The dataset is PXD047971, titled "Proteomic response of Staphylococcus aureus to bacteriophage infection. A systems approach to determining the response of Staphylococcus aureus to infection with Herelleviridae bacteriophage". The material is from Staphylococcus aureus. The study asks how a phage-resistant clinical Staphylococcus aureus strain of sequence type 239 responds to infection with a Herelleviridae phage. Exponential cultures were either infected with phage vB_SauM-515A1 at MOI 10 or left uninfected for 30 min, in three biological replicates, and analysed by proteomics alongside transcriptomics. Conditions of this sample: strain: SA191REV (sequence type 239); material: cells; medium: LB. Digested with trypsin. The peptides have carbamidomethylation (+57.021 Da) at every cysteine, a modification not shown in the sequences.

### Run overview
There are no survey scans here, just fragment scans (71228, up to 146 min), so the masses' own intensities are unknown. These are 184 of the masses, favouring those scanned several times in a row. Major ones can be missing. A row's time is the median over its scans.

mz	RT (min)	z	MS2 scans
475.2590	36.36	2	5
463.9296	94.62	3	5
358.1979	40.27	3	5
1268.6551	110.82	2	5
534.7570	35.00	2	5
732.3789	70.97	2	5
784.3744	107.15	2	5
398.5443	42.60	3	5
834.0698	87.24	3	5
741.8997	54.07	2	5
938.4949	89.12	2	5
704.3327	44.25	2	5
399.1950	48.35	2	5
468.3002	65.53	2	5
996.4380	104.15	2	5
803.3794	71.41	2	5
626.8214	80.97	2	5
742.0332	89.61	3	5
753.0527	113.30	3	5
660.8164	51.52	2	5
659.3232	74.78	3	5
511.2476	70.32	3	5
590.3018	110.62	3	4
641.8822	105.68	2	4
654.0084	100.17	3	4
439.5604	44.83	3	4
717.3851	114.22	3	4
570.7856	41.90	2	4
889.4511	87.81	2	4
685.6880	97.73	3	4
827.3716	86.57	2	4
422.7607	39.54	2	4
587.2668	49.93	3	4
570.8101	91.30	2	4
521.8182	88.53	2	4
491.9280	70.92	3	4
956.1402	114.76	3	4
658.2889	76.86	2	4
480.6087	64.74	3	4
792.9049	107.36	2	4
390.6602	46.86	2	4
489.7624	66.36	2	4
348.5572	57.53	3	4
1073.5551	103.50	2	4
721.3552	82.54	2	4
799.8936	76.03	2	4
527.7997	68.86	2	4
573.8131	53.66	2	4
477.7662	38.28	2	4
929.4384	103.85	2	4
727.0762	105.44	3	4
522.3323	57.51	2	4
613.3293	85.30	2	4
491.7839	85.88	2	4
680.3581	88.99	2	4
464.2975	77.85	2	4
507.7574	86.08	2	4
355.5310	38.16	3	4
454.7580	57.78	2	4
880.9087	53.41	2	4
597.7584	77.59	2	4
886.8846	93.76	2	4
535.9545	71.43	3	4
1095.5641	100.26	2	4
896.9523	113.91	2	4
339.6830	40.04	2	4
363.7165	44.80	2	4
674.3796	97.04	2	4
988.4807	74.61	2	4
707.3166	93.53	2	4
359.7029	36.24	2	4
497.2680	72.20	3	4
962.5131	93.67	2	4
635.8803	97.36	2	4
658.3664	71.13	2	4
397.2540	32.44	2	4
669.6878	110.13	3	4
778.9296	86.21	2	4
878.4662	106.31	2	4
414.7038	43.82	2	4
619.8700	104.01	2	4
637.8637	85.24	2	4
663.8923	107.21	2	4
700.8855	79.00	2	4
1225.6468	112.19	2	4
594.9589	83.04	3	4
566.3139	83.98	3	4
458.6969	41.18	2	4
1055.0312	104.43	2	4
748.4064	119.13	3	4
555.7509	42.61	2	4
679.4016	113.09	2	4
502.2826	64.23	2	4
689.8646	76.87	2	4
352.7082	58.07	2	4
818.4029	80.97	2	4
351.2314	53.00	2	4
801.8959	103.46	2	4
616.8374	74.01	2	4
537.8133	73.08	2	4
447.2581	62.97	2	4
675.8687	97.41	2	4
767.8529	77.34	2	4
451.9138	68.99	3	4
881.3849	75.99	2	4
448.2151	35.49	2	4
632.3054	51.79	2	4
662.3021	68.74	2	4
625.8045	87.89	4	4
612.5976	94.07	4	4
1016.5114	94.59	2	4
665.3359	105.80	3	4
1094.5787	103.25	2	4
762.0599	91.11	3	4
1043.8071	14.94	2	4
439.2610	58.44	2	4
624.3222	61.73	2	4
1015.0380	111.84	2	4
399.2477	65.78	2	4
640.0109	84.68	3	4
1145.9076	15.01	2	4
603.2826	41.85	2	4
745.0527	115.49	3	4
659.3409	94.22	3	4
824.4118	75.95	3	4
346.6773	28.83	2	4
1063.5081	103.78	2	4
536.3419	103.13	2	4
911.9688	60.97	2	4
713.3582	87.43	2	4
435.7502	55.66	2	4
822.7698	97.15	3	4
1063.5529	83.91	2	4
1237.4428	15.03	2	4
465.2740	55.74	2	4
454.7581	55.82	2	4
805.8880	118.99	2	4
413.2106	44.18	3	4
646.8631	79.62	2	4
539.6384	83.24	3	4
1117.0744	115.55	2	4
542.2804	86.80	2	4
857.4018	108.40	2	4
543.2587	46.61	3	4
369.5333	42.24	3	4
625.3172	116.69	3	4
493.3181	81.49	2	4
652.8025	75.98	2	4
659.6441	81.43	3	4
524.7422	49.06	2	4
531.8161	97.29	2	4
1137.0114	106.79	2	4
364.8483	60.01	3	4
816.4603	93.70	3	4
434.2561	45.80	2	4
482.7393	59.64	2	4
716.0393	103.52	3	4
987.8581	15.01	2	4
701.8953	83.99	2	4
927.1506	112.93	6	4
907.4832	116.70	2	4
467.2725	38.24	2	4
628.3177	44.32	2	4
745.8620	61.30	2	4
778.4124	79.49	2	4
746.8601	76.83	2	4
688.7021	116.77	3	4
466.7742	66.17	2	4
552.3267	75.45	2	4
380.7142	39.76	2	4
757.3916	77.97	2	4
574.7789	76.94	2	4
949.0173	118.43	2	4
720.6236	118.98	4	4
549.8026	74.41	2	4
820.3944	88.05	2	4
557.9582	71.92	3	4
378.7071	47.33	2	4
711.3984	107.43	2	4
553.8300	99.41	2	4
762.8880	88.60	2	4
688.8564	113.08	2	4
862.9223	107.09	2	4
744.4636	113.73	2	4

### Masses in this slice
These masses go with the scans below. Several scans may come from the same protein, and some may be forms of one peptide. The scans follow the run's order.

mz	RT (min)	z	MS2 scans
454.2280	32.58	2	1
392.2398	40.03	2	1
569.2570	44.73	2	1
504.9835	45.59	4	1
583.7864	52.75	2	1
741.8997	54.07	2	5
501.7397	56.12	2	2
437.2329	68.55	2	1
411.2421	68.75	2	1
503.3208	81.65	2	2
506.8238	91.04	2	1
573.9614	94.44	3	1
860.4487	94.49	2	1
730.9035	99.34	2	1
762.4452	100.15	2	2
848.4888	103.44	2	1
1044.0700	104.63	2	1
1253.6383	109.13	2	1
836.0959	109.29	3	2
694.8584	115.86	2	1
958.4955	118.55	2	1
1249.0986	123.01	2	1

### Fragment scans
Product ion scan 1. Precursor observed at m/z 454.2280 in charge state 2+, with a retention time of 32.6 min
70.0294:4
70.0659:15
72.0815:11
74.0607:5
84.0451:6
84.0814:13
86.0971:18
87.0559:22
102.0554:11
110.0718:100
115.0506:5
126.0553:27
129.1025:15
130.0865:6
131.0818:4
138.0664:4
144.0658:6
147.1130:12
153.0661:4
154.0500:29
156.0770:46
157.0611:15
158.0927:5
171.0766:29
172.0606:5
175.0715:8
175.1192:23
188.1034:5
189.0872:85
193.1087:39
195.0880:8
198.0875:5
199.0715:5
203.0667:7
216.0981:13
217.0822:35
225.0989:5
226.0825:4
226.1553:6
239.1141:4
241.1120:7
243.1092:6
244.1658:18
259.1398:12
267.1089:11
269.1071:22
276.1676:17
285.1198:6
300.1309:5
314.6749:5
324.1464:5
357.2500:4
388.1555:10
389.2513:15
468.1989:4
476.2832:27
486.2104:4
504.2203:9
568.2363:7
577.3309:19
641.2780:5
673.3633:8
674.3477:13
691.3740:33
Ions assigned: y1 (175.12), y2 (276.17), y3 (389.25), y4 (476.28), y5 (577.33), y6 (691.37), b2 (217.08), y1-NH3 (158.09), y2-NH3 (259.14), y6-H2O (673.36), y6-NH3 (674.35), b2-H2O (199.07), a2 (189.09), imm. T (74.06), imm. E-H2O (84.05), imm. L/I (86.10), imm. N (87.06), imm. E (102.06)
Proposed peptide: SENTSITR
Estimated probability: 0.99
Source protein: ATP-dependent Clp protease ATP-binding subunit ClpX (clpX, P63789)

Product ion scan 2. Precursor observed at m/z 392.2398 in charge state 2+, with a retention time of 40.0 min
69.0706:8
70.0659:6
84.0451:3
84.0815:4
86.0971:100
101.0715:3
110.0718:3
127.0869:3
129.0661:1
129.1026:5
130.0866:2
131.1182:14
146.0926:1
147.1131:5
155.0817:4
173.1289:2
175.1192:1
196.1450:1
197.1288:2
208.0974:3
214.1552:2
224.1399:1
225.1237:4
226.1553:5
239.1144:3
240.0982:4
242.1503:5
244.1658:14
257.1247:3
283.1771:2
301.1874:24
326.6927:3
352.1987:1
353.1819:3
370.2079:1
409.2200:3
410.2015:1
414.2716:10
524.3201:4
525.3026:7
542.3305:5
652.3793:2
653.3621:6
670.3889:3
Ions assigned: y1 (147.11), y2 (244.17), y3 (301.19), y4 (414.27), y5 (542.33), y6 (670.39), b2 (242.15), b3 (370.21), y1-H2O (129.10), y1-NH3 (130.09), y2-H2O (226.16), y3-H2O (283.18), y5-NH3 (525.30), y6-NH3 (653.36), b2-H2O (224.14), b2-NH3 (225.12), b3-H2O (352.20), b3-NH3 (353.18), a2 (214.16), int GP-CO (127.09), int GP (155.08), int QQ (257.12), imm. P (70.07), imm. Q-NH3 (84.05), imm. K-NH3 (84.08), imm. L/I (86.10), imm. Q (101.07)
Proposed peptide: IQQLGPK
Estimated probability: 0.99
Source protein: ATP-dependent Clp protease ATP-binding subunit ClpX (clpX, P63789)

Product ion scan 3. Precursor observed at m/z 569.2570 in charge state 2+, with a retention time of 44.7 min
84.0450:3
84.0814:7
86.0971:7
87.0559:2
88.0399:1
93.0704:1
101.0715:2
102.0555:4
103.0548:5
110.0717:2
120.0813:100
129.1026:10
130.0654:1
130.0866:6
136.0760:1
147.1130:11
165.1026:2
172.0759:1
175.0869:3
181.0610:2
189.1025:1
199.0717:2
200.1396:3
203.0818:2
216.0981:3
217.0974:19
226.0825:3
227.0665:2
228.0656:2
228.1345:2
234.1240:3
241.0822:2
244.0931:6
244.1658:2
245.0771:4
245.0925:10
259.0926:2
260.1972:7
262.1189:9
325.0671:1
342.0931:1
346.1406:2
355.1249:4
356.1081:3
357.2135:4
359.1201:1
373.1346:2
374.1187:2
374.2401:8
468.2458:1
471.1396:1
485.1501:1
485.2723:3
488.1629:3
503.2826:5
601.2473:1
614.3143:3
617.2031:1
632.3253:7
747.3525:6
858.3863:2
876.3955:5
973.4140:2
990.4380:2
Ions assigned: y1 (147.11), y2 (260.20), y3 (374.24), y4 (503.28), y5 (632.33), y6 (747.35), y7 (876.40), y8 (990.44), b2 (262.12), y1-H2O (129.10), y1-NH3 (130.09), y3-NH3 (357.21), y4-H2O (485.27), y5-H2O (614.31), y7-H2O (858.39), y8-NH3 (973.41), b2-NH3 (245.09), a2 (234.12), int NL-CO (200.14), int NE-CO (216.10), int NE-H2O (226.08), int ED-H2O (227.07), int NL (228.13), int EE-H2O (241.08), int NE (244.09), int ED (245.08), int EE (259.09), int EEN-H2O (355.12), int EDE-H2O (356.11), int NED (359.12), int EEN (373.13), int EDE (374.12), int NEDE (488.16), imm. E-H2O (84.05), imm. K-NH3 (84.08), imm. L/I (86.10), imm. N (87.06), imm. D (88.04), imm. E (102.06), imm. F (120.08)
Proposed peptide: FNEDEENLK
Estimated probability: 0.99
Source protein: ATP-dependent Clp protease ATP-binding subunit ClpX (clpX, P63789)

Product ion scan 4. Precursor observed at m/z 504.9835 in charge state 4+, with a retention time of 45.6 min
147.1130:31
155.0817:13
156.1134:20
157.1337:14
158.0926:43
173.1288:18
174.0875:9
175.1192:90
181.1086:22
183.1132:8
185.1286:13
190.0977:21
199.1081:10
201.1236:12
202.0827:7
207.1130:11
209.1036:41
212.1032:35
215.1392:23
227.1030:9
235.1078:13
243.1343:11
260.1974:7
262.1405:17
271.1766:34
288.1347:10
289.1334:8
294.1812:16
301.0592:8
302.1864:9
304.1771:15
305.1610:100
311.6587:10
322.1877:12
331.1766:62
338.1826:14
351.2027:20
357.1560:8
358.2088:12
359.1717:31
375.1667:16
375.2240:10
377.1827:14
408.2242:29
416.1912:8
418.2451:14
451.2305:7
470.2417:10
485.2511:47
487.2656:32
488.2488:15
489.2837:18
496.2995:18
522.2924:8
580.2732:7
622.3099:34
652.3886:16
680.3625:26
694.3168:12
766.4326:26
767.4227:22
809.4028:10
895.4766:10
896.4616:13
Ions assigned: y1 (175.12), y2 (338.18), y3 (485.25), y4 (622.31), y4++ (311.66), b2 (209.10), b3 (322.19), b4 (451.23), b5 (580.27), b6 (694.32), b7++ (416.19), y1-NH3 (158.09), b3-H2O (304.18), a2 (181.11)
Proposed peptide: HALEENHATNNYHFYR as its M+1 isotope
Estimated probability: 0.98
Source protein: Conserved virulence factor C (cvfC, Q931R7)

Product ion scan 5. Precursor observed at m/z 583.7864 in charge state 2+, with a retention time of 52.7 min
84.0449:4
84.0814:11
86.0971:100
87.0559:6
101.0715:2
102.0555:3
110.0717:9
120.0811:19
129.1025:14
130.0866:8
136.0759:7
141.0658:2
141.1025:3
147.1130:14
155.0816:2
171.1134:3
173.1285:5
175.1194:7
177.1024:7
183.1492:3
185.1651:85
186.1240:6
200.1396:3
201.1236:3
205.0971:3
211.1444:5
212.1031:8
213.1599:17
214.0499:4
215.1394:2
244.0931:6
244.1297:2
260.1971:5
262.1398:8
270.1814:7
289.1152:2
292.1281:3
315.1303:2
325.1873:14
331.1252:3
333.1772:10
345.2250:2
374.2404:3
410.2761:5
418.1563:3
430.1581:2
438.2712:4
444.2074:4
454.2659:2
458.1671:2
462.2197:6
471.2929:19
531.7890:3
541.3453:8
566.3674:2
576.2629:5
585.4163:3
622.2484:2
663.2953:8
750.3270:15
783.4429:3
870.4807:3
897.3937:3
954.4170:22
Ions assigned: y1 (147.11), y2 (262.14), y3 (333.18), y4 (462.22), y5 (576.26), y6 (663.30), y7 (750.33), y8 (897.39), y9 (954.42), b2 (213.16), b3 (270.18), y1-H2O (129.10), y1-NH3 (130.09), y2-H2O (244.13), y4-H2O (444.21), a2 (185.17), int IG (171.11), int GF-CO (177.10), int GF (205.10), int NE (244.09), int SSN (289.12), int GFS (292.13), int NEA (315.13), int SNE (331.13), int SSNE (418.16), int NEAD (430.16), imm. E-H2O (84.04), imm. K-NH3 (84.08), imm. L/I (86.10), imm. N (87.06), imm. E (102.06), imm. F (120.08)
Proposed peptide: VIGFSSNEADK
Estimated probability: 0.99
Source protein: ATP-dependent Clp protease ATP-binding subunit ClpX (clpX, P63789)

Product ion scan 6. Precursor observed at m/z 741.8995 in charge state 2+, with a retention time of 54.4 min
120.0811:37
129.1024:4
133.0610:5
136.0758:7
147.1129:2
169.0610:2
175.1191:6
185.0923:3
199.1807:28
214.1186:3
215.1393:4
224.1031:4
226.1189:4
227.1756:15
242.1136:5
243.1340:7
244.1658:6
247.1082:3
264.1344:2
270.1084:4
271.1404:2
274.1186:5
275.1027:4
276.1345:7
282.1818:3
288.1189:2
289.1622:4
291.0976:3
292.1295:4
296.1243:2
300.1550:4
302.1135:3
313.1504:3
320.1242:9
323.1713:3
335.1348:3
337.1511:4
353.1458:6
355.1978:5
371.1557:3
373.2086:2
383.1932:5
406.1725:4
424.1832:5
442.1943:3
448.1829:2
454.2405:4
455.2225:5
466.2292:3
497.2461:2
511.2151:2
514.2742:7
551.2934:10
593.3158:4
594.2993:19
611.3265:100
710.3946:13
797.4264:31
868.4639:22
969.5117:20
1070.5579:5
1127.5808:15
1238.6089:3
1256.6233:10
Ions assigned: y1 (175.12), y3 (289.16), y5 (514.27), y6 (611.33), y7 (710.39), y8 (797.43), y9 (868.46), y11 (1070.56), y12 (1127.58), y13 (1256.62), b2 (227.18), y5-NH3 (497.25), y6-NH3 (594.30), y13-H2O (1238.61), a2 (199.18), int LE-CO (215.14), int PQ (226.12), int LE (243.13), int EGT-H2O (270.11), int EGT (288.12), int LEG (300.16), int PPQ (323.17), int ASVP (355.20)
Proposed peptide: ILEGTTASVPPQGGR
Estimated probability: 0.99
Source protein: ATP-dependent Clp protease ATP-binding subunit ClpX (clpX, P63789)

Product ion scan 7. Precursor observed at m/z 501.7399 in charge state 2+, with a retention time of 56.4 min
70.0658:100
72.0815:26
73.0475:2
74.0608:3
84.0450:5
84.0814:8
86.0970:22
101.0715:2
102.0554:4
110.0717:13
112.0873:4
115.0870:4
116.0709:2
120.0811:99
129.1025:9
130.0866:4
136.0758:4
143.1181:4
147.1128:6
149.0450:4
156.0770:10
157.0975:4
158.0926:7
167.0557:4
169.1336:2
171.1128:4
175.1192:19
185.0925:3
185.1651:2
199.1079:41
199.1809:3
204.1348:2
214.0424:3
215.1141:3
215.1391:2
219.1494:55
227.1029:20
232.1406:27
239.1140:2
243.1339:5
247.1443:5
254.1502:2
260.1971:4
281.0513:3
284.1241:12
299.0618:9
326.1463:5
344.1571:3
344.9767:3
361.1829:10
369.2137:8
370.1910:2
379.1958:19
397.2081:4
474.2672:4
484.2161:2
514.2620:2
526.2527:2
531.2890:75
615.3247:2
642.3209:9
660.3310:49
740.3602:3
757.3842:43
Ions assigned: none made
Proposed peptide: unknown
A peptide near this m/z would explain some peaks: FVPEGIEGR, 2+, precursor 502.26. Ions: y1 (175.12), y2 (232.14), b2 (247.14), y3 (361.18), y4 (474.27), y5 (531.29), y6 (660.33), y7 (757.38)

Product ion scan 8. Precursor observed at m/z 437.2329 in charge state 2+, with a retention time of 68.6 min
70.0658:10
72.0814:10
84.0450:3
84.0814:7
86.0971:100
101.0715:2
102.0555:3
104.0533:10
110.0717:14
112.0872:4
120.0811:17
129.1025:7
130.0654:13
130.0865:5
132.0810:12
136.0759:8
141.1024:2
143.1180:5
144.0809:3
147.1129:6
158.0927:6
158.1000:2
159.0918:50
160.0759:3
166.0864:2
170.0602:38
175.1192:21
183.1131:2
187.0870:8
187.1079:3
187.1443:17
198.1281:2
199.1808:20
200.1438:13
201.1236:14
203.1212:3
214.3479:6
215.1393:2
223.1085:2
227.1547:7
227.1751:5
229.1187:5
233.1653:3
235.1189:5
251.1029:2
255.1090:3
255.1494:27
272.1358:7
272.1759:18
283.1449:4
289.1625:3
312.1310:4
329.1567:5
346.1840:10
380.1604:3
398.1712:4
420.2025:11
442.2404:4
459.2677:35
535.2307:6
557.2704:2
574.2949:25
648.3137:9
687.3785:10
Ions assigned: y1 (175.12), y2 (289.16), y3 (346.18), y4 (459.27), y5 (574.29), y6 (687.38), y1-NH3 (158.09), y2-NH3 (272.14), y3-NH3 (329.16), y4-NH3 (442.24), y5-NH3 (557.27), a2 (272.18), int LD-CO (201.12), int LD (229.12), imm. L/I (86.10), imm. R-NH3 (112.09), imm. W (159.09)
Proposed peptide: WLDLGNR
Estimated probability: 0.99
Source protein: Conserved virulence factor C (cvfC, Q931R7)

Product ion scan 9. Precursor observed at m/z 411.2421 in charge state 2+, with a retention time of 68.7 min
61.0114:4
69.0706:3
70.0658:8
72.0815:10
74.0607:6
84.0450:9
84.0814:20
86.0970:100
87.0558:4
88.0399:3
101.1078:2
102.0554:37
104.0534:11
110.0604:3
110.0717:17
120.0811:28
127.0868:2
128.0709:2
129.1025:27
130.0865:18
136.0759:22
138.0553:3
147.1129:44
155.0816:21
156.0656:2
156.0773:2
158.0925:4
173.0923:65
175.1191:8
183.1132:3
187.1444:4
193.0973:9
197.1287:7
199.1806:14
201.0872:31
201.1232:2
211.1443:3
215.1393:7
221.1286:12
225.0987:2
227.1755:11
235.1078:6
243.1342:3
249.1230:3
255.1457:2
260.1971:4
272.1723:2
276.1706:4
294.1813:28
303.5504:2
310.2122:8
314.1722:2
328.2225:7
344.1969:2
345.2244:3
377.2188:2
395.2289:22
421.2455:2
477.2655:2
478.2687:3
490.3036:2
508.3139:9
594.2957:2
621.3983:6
Ions assigned: y1 (147.11), y2 (294.18), y3 (395.23), y4 (508.31), y5 (621.40), b2 (201.09), b3 (314.17), y1-H2O (129.10), y1-NH3 (130.09), y2-H2O (276.17), y3-H2O (377.22), y4-H2O (490.30), a2 (173.09), int LT-CO (187.14), int LT-H2O (197.13), int LL-CO (199.18), int LT (215.14), int TF-CO (221.13), int LL (227.18), int EL (243.13), int TF (249.12), int LLT-H2O (310.21), int LLT (328.22), imm. T (74.06), imm. E-H2O (84.05), imm. K-NH3 (84.08), imm. L/I (86.10), imm. K (101.11), imm. E (102.06), imm. F (120.08)
Proposed peptide: AELLTFK
Estimated probability: 0.98
Source protein: Conserved virulence factor C (cvfC, Q931R7)

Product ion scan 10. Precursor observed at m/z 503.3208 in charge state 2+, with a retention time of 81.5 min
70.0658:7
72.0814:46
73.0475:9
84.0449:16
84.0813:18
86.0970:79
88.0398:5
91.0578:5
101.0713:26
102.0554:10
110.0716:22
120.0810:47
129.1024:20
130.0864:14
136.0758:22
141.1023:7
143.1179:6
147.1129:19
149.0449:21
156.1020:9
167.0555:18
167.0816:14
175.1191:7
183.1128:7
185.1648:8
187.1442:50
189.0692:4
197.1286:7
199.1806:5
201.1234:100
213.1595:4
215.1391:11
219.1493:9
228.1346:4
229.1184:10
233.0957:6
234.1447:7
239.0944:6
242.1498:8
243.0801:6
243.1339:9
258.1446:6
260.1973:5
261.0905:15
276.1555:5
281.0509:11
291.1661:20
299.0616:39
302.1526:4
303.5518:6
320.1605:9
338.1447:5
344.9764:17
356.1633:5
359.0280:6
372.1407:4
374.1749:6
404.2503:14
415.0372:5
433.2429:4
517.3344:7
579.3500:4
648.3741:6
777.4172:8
Ions assigned: y1 (147.11), y2 (260.20), y5 (579.35), b2 (215.14), y1-H2O (129.10), y1-NH3 (130.09), b2-H2O (197.13), a2 (187.14), int VGY (320.16), int LVGY (433.24), imm. V (72.08), imm. K-NH3 (84.08), imm. L/I (86.10), imm. Y (136.08)
Proposed peptide: TILVGYVIK
Estimated probability: 0.50
Other possibilities: TILVGYVLK (prob. 0.50)
Mass alone cannot separate the I and L versions.
Source protein: Uncharacterized protein (G0Z46_03310, A0A6G4QDD9)
Likely also present: DIEMLLGSK, 2+, precursor 503.27. Ions: b2 (229.12), y2 (234.14), y3 (291.17), y4 (404.25), y5 (517.33), y6 (648.37), y7 (777.42)

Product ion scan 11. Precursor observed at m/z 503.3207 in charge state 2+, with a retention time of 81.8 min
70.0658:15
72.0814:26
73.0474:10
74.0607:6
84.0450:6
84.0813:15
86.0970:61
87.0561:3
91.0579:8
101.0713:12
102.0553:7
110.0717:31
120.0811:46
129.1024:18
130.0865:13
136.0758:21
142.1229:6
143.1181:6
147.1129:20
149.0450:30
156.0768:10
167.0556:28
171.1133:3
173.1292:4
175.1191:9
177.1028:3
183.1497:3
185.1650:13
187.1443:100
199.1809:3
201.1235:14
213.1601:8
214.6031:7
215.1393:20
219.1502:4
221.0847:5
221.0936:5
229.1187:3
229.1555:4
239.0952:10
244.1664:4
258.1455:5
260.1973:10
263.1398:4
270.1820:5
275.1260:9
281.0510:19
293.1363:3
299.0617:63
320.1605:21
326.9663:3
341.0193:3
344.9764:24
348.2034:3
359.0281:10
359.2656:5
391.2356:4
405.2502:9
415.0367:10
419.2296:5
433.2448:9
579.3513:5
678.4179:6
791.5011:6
Ions assigned: y1 (147.11), y2 (260.20), y3 (359.27), y5 (579.35), y6 (678.42), y7 (791.50), b2 (215.14), y1-H2O (129.10), y1-NH3 (130.09), a1 (74.06), a2 (187.14), int LVG (270.18), int VGY (320.16), int VGYV (419.23), int LVGY (433.24), imm. V (72.08), imm. K-NH3 (84.08), imm. L/I (86.10), imm. Y (136.08)
Proposed peptide: TILVGYVIK
Estimated probability: 0.50
Other possibilities: TILVGYVLK (prob. 0.50)
Mass alone cannot separate the I and L versions.
Source protein: Uncharacterized protein (G0Z46_03310, A0A6G4QDD9)

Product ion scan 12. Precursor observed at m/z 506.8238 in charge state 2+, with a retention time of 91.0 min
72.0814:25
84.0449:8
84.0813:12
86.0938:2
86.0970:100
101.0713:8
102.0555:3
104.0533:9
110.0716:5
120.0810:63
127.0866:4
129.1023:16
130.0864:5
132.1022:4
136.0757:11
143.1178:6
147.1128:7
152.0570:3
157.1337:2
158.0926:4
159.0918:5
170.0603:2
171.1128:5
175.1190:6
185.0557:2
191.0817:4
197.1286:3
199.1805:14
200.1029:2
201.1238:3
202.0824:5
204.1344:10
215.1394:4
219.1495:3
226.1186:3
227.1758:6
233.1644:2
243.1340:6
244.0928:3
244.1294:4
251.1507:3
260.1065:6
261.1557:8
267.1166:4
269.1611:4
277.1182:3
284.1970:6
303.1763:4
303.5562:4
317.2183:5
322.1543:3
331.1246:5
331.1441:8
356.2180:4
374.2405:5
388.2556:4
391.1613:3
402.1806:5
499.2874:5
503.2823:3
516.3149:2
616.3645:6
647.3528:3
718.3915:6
Ions assigned: y1 (147.11), y2 (261.16), y3 (374.24), y4 (503.28), y5 (616.36), b2 (171.11), b3 (284.20), y1-H2O (129.10), y1-NH3 (130.09), y2-NH3 (244.13), a2 (143.12), int LLE (356.22), imm. E-H2O (84.04), imm. K-NH3 (84.08), imm. L/I (86.10), imm. E (102.06)
Proposed peptide: LGLLLELNK
Estimated probability: 0.99
Source protein: Luciferase (QU38_14100, A0AA40JJA9)

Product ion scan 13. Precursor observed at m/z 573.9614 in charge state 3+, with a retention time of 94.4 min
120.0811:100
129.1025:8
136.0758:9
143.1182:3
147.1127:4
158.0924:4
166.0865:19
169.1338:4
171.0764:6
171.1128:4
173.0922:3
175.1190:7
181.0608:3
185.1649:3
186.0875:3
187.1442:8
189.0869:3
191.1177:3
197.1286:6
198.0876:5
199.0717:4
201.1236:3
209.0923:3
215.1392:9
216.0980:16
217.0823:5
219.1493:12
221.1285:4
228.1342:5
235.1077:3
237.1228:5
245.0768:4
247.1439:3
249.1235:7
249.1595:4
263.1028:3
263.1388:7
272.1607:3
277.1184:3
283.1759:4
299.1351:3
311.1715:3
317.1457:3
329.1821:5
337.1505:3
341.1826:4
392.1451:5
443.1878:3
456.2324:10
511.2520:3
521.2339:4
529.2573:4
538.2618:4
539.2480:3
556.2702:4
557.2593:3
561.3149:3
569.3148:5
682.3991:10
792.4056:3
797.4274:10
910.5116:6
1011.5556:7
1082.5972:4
Ions assigned: y1 (175.12), y4 (456.23), y5 (569.31), y6 (682.40), y7 (797.43), y8 (910.51), y9 (1011.56), y10 (1082.60), b2 (247.14), y1-NH3 (158.09), a2 (219.15), int AT (173.09), int TL-CO (187.14), int TL-H2O (197.13), int IS (201.12), int TL (215.14), int ED-CO (217.08), int DF-CO (235.11), int ED (245.08), int FE-CO (249.12), int DF (263.10), int FE (277.12), int FED (392.15), imm. F (120.08)
Proposed peptide: VFEDFATLDLISHGR
Estimated probability: 0.99
Source protein: Luciferase (QU38_14100, A0AA40JJA9)

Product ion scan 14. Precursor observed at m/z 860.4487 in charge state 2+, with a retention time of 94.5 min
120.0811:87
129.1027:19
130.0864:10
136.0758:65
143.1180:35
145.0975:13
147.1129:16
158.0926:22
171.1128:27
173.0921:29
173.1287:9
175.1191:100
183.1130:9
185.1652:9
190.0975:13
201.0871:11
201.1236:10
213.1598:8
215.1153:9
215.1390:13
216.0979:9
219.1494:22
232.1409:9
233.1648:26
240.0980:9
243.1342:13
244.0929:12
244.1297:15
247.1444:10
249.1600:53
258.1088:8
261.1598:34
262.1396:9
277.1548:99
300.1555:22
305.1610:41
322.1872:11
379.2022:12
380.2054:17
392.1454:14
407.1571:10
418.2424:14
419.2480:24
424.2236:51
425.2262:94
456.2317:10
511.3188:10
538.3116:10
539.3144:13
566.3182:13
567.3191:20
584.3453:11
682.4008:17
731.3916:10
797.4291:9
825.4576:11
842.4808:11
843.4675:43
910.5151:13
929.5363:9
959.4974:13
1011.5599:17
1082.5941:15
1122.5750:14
The same neutral mass as scan 13, at another charge and at about the same time. The peaks in common include that scan's b2, y1, y4, y6, y7, y8, y9 and y10.
Ions assigned: y1 (175.12), y2 (232.14), y4 (456.23), y6 (682.40), y7 (797.43), y8 (910.52), y9 (1011.56), y10 (1082.59), b2 (247.14), y1-NH3 (158.09), y2-NH3 (215.12), a2 (219.15), int FED (392.15), imm. F (120.08)
Proposed peptide: VFEDFATLDLISHGR
Estimated probability: 0.90
Source protein: Luciferase (QU38_14100, A0AA40JJA9)

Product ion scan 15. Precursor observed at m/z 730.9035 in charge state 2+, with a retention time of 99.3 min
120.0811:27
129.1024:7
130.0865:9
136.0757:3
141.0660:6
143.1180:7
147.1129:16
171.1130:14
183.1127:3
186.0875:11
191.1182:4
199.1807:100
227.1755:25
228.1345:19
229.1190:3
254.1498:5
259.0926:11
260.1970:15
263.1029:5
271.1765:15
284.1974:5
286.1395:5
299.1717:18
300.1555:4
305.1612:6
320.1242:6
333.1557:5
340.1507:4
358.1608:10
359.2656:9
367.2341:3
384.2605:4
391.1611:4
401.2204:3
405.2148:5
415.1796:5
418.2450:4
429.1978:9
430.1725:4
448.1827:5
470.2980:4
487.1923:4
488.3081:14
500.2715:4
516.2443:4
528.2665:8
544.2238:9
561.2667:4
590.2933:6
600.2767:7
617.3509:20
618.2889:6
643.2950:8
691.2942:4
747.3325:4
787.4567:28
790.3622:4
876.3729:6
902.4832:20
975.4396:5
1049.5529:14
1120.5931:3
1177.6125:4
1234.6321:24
Ions assigned: y1 (147.11), y2 (260.20), y3 (359.27), y4 (488.31), y5 (617.35), y7 (787.46), y8 (902.48), y9 (1049.55), y10 (1120.59), y11 (1177.61), y12 (1234.63), b2 (227.18), b3 (284.20), y1-H2O (129.10), y1-NH3 (130.09), y4-H2O (470.30), a2 (199.18), int LG-CO (143.12), int LG (171.11), int GGA (186.09), int LGG (228.13), int EV (229.12), int EE (259.09), int FD (263.10), int DGI (286.14), int LGGA (299.17), int GIE (300.16), int FDG (320.12), int GGAF (333.16), int EEV-H2O (340.15), int EEV (358.16), int GAFD (391.16), int DGIE (415.18), int GIEE (429.20), imm. F (120.08)
Proposed peptide: ILGGAFDGIEEVIK
Estimated probability: 0.99
Source protein: ATP-dependent Clp protease ATP-binding subunit ClpX (clpX, P63789)

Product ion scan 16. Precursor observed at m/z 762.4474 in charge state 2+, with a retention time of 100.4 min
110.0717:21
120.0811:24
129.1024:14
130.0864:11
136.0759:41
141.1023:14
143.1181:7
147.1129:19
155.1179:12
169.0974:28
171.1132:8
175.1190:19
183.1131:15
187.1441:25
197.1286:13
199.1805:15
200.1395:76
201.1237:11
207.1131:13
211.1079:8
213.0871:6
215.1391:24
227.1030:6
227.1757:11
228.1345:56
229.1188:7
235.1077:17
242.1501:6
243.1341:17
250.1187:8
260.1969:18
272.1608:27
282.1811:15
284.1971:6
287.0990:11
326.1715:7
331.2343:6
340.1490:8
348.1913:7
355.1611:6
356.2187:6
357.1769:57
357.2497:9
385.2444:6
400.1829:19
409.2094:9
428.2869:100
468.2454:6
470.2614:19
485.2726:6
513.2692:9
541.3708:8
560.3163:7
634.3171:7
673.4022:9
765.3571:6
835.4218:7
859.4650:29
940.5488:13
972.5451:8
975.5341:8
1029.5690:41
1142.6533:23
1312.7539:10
Ions assigned: y1 (147.11), y2 (260.20), y3 (331.23), y4 (428.29), y5 (541.37), y7++ (385.24), y9 (940.55), b2 (228.13), b3 (357.18), b4 (470.26), y1-H2O (129.10), y1-NH3 (130.09), b2-NH3 (211.11), b3-NH3 (340.15), a2 (200.14), int IPA (282.18), int LIG (284.20), int GND (287.10), int IEL (356.22), int IGND (400.18)
Proposed peptide: NIELIGNDIIPAIK as its M+1 isotope
Estimated probability: 0.99
Source protein: Luciferase (QU38_14100, A0AA40JJA9)

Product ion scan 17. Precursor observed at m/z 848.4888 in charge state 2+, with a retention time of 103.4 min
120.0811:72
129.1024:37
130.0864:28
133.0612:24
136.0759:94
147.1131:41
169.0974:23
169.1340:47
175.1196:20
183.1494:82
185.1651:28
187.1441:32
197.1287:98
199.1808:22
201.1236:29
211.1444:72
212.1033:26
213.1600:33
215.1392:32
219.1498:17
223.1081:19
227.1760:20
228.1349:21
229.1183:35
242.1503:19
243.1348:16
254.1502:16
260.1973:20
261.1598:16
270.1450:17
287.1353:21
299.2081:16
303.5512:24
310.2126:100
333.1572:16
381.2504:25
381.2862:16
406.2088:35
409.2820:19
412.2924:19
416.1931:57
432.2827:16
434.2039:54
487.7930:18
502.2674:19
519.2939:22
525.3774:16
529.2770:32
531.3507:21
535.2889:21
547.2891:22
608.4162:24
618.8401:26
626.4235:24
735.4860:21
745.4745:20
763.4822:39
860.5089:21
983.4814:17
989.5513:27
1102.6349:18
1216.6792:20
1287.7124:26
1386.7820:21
Ions assigned: y1 (147.11), y2 (260.20), y4 (432.28), y5 (531.35), y8 (860.51), y9 (989.55), y10 (1102.63), y11 (1216.68), y12 (1287.71), y13 (1386.78), b2 (197.13), b3 (310.21), b4 (409.28), y1-H2O (129.10), y1-NH3 (130.09), a2 (169.13), a4 (381.29), int PIVA (381.25)
Proposed peptide: VPIVANLETLDVTALK
Estimated probability: 0.90
Source protein: ATP-dependent Clp protease ATP-binding subunit ClpX (clpX, P63789)

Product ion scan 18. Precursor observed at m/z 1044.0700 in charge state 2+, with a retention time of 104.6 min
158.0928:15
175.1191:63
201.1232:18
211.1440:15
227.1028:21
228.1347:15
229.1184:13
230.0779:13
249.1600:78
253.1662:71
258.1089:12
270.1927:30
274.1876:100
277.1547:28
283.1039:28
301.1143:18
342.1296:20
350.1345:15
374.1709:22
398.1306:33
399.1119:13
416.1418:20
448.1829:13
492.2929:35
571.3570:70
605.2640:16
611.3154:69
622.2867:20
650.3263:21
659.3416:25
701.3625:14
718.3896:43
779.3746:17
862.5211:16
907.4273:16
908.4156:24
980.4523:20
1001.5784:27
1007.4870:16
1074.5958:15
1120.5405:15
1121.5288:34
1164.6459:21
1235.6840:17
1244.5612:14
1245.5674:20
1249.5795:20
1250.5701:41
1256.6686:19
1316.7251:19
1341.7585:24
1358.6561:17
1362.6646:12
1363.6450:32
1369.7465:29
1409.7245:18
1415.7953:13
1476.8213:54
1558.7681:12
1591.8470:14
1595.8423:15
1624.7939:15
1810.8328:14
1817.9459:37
Ions assigned: y1 (175.12), y4 (492.29), y6 (718.39), y9 (1001.58), y10 (1164.65), y11 (1235.68), y13 (1476.82), y14 (1591.85), y16 (1817.95), b2 (270.19), b5 (611.32), b11 (1256.67), b12 (1369.75), b14 (1595.84), y1-NH3 (158.09), y6-NH3 (701.36), b2-NH3 (253.17), a12 (1341.76), int PED (342.13), int PEF (374.17)
Proposed peptide: IRPEDLQAYGLIPEFIGR
Estimated probability: 0.99
Source protein: ATP-dependent Clp protease ATP-binding subunit ClpX (clpX, P63789)

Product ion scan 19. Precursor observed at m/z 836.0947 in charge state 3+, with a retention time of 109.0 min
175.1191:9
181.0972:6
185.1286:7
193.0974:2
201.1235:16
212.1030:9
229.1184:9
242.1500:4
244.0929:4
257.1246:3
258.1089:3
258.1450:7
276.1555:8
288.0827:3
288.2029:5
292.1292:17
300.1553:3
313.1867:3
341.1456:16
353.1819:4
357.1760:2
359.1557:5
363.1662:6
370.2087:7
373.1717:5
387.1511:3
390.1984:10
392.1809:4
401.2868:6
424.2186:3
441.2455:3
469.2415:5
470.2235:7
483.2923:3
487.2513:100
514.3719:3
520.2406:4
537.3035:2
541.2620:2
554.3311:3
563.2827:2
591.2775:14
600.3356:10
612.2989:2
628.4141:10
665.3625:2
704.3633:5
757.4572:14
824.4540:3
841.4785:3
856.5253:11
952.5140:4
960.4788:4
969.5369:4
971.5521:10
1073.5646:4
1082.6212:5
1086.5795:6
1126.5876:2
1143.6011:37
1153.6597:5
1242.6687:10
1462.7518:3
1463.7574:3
Ions assigned: y1 (175.12), y2 (288.20), y3 (401.29), y4 (514.37), y5 (628.41), y6 (757.46), y7 (856.53), y8 (971.55), y9 (1086.58), y10 (1143.60), y11 (1242.67), y13 (1462.75), b2 (185.13), b4-H2O (353.18), b5-H2O (424.22), b7-H2O (612.30), int ADA (258.11), int GDD (288.08), int AGY (292.13), int IAD (300.16), int ENI (357.18), int ADAT (359.16), int VGDD (387.15), y13 13C (1463.76)
Proposed peptide: AIADATSLTEAGYVGDDVENILLR
Estimated probability: 0.99
Source protein: ATP-dependent Clp protease ATP-binding subunit ClpX (clpX, P63789)

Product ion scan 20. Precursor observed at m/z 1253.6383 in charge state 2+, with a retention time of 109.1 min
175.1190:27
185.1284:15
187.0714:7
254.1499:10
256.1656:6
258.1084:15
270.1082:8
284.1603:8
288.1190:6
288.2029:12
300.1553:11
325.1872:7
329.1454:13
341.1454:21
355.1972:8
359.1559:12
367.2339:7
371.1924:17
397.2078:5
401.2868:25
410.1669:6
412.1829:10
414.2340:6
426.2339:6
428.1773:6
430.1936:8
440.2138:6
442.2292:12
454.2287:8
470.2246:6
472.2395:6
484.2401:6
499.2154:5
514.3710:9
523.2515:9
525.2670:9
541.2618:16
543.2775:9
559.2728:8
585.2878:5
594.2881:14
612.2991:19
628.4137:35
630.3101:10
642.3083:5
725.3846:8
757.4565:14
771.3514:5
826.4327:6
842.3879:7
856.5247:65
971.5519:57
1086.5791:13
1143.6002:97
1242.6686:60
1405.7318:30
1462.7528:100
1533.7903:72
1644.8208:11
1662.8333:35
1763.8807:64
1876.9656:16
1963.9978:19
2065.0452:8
Same neutral mass as scan 19, in a different charge state and at about the same time. Shared peaks include that scan's y5, y6, y7, y8, y9, y10, y11 and y13.
Ions assigned: y1 (175.12), y2 (288.20), y3 (401.29), y4 (514.37), y5 (628.41), y6 (757.46), y7 (856.52), y8 (971.55), y9 (1086.58), y10 (1143.60), y11 (1242.67), y12 (1405.73), y13 (1462.75), y14 (1533.79), y15 (1662.83), y16 (1763.88), y17 (1876.97), y18 (1964.00), y19 (2065.05), b2 (185.13), b3 (256.17), b4 (371.19), b5 (442.23), b6 (543.28), b7 (630.31), y15-H2O (1644.82), b6-H2O (525.27), b7-H2O (612.30), b8-H2O (725.38), b9-H2O (826.43), a5 (414.23), int AD (187.07), int ADA (258.11), int DAT-H2O (270.11), int DAT (288.12), int IAD (300.16), int ADAT (359.16)
Proposed peptide: AIADATSLTEAGYVGDDVENILLR
Estimated probability: 0.99
Source protein: ATP-dependent Clp protease ATP-binding subunit ClpX (clpX, P63789)

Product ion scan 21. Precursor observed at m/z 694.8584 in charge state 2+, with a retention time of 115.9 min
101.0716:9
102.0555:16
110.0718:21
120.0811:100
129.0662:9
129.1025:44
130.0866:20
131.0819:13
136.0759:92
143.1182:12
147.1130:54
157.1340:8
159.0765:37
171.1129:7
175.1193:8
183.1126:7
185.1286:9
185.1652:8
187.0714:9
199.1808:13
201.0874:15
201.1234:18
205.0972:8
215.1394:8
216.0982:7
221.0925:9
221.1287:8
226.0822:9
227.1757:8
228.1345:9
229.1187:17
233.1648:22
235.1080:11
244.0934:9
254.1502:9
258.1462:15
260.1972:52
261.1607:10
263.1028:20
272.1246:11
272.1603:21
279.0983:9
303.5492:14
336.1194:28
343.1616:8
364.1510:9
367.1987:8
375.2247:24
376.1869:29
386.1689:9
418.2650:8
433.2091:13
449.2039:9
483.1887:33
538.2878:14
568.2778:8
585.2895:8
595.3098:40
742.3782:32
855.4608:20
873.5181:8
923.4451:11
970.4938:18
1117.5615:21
Ions assigned: y1 (147.11), y2 (260.20), y3 (375.22), y4 (538.29), y5 (595.31), y6 (742.38), y7 (855.46), y8 (970.49), y9 (1117.56), b2 (159.08), b3 (272.16), y1-H2O (129.10), y1-NH3 (130.09), b3-H2O (254.15), a2 (131.08), int GI-CO (143.12), int GI (171.11), int DL-CO (201.12), int FG (205.10), int GY (221.09), int DL (229.12), int IF-CO (233.16), int FD-CO (235.11), int IF (261.16), int FD (263.10), int YD (279.10), int GYD (336.12), int IFD (376.19), int GIFD (433.21), int GYDL (449.20), int FGYD (483.19), imm. F (120.08), imm. Y (136.08)
Proposed peptide: TGIFDLFGYDLK
Estimated probability: 0.99
Source protein: Luciferase (QU38_14100, A0AA40JJA9)

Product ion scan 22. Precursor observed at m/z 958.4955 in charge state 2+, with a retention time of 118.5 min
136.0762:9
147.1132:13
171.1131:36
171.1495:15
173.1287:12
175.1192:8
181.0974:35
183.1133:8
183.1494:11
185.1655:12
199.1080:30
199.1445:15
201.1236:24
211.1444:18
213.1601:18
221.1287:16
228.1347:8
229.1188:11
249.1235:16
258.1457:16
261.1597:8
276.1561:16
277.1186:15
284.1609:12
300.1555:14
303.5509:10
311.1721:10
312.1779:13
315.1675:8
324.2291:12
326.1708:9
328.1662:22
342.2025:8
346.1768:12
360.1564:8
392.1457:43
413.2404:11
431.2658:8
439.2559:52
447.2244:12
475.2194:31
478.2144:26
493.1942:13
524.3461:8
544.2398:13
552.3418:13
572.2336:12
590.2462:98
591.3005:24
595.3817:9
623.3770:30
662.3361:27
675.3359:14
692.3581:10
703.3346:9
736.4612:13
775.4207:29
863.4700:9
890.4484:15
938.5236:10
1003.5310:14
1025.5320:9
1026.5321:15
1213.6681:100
Ions assigned: y1 (147.11), y2 (276.16), y4 (478.21), y5 (591.30), y6 (662.34), y7 (775.42), y8 (890.45), y9 (1003.53), y11 (1213.67), b2 (199.11), b3 (346.18), b4 (475.22), b5 (590.25), b6 (703.33), y2-H2O (258.15), b2-H2O (181.10), b3-H2O (328.17), b5-H2O (572.23), a2 (171.11), a4 (447.22), a6 (675.34), int LS-CO (173.13), int LS-H2O (183.11), int IP-CO (183.15), int LS (201.12), int IP (211.14), int TF-CO (221.13), int DI (229.12), int TF (249.12), int FE (277.12), int DLA (300.16), int IPL (324.23), int DIP (326.17), int LLD (342.20), int FED (392.15), int LDLA (413.24), int DIPL (439.26), int TFED (493.19), int PLLDL (552.34), int PLLDLA (623.38)
Proposed peptide: PTFEDIPLLDLALSDEK
Estimated probability: 0.99
Source protein: Conserved virulence factor C (cvfC, Q931R7)

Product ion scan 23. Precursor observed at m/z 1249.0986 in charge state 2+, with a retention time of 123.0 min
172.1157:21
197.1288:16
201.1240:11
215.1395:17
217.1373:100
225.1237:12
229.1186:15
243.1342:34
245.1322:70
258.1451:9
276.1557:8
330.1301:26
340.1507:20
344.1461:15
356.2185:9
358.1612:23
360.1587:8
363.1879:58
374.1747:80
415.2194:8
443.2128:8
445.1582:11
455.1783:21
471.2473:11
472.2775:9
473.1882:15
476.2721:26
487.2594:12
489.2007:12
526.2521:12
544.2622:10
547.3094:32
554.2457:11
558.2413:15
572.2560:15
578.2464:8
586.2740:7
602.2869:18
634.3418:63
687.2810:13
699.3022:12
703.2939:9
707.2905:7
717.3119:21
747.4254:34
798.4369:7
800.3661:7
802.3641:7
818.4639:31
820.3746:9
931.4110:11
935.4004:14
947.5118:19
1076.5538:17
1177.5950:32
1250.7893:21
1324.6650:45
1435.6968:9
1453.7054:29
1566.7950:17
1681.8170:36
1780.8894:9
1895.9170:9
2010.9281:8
Ions assigned: y2 (276.16), y3 (363.19), y4 (476.27), y5 (547.31), y6 (634.34), y7 (747.43), y8 (818.46), y9 (947.51), y10 (1076.55), y11 (1177.60), y12 (1324.67), y13 (1453.71), y14 (1566.80), y15 (1681.82), y16 (1780.89), y17 (1895.92), y18 (2010.93), b2 (245.13), b3 (374.17), b4 (487.26), b5 (602.29), b6 (717.31), b8 (931.41), y2-H2O (258.15), y13-H2O (1435.70), b6-H2O (699.30), a2 (217.14), int LS (201.12), int LE-CO (215.14), int LE-H2O (225.12), int LD (229.12), int LE (243.13), int DDV (330.13), int ELD-H2O (340.15), int LDD (344.15), int LEL (356.22), int ELD (358.16), int LDDV (443.21), int DDVD (445.16), int LELD (471.25), int ELDD (473.19)
Proposed peptide: MLELDDVDLEFTEEALSAISEK
Estimated probability: 0.99
Source protein: ATP-dependent Clp protease ATP-binding subunit ClpX (clpX, P63789)

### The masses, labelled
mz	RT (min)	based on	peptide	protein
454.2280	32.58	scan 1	SENTSITR	clpX
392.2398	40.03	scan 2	IQQLGPK	clpX
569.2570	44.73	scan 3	FNEDEENLK	clpX
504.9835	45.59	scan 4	HALEENHATNNYHFYR as its M+1 isotope	cvfC
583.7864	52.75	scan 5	VIGFSSNEADK	clpX
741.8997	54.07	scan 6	ILEGTTASVPPQGGR	clpX
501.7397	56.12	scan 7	unknown	-
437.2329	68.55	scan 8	WLDLGNR	cvfC
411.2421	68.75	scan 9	AELLTFK	cvfC
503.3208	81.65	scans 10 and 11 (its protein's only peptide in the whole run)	TILVGYVIK (I or L uncertain)	Uncharacterized protein (A0A6G4QDD9) (rests on one peptide)
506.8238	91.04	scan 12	LGLLLELNK	Luciferase (A0AA40JJA9)
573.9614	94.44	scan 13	VFEDFATLDLISHGR	Luciferase (A0AA40JJA9)
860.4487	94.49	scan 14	VFEDFATLDLISHGR	Luciferase (A0AA40JJA9)
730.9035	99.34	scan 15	ILGGAFDGIEEVIK	clpX
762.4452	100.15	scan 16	NIELIGNDIIPAIK as its M+1 isotope	Luciferase (A0AA40JJA9)
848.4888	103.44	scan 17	VPIVANLETLDVTALK	clpX
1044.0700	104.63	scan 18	IRPEDLQAYGLIPEFIGR	clpX
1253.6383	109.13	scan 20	AIADATSLTEAGYVGDDVENILLR	clpX
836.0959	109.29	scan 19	AIADATSLTEAGYVGDDVENILLR	clpX
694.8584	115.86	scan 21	TGIFDLFGYDLK	Luciferase (A0AA40JJA9)
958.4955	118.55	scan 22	PTFEDIPLLDLALSDEK	cvfC
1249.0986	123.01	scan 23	MLELDDVDLEFTEEALSAISEK	clpX

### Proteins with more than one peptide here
- Scans 1, 2, 3, 5, 6, 15, 17, 18, 19, 20 and 23: 10 peptides of ATP-dependent Clp protease ATP-binding subunit ClpX (clpX, P63789). These scans cover residues 4-12, 96-102, 139-162, 191-198, 212-226, 244-257, 264-274, 284-317 and 334-355 of its 420 residues.
- Scans 4, 8, 9 and 22: 4 peptides of Conserved virulence factor C (cvfC, Q931R7). These scans cover residues 106-112, 155-161, 191-206 and 232-248 of its 374 residues.
- Scans 12, 13, 14, 16 and 21: 4 peptides of Luciferase (QU38_14100, A0AA40JJA9). These scans cover residues 102-116, 127-138, 148-156 and 335-348 of its 353 residues.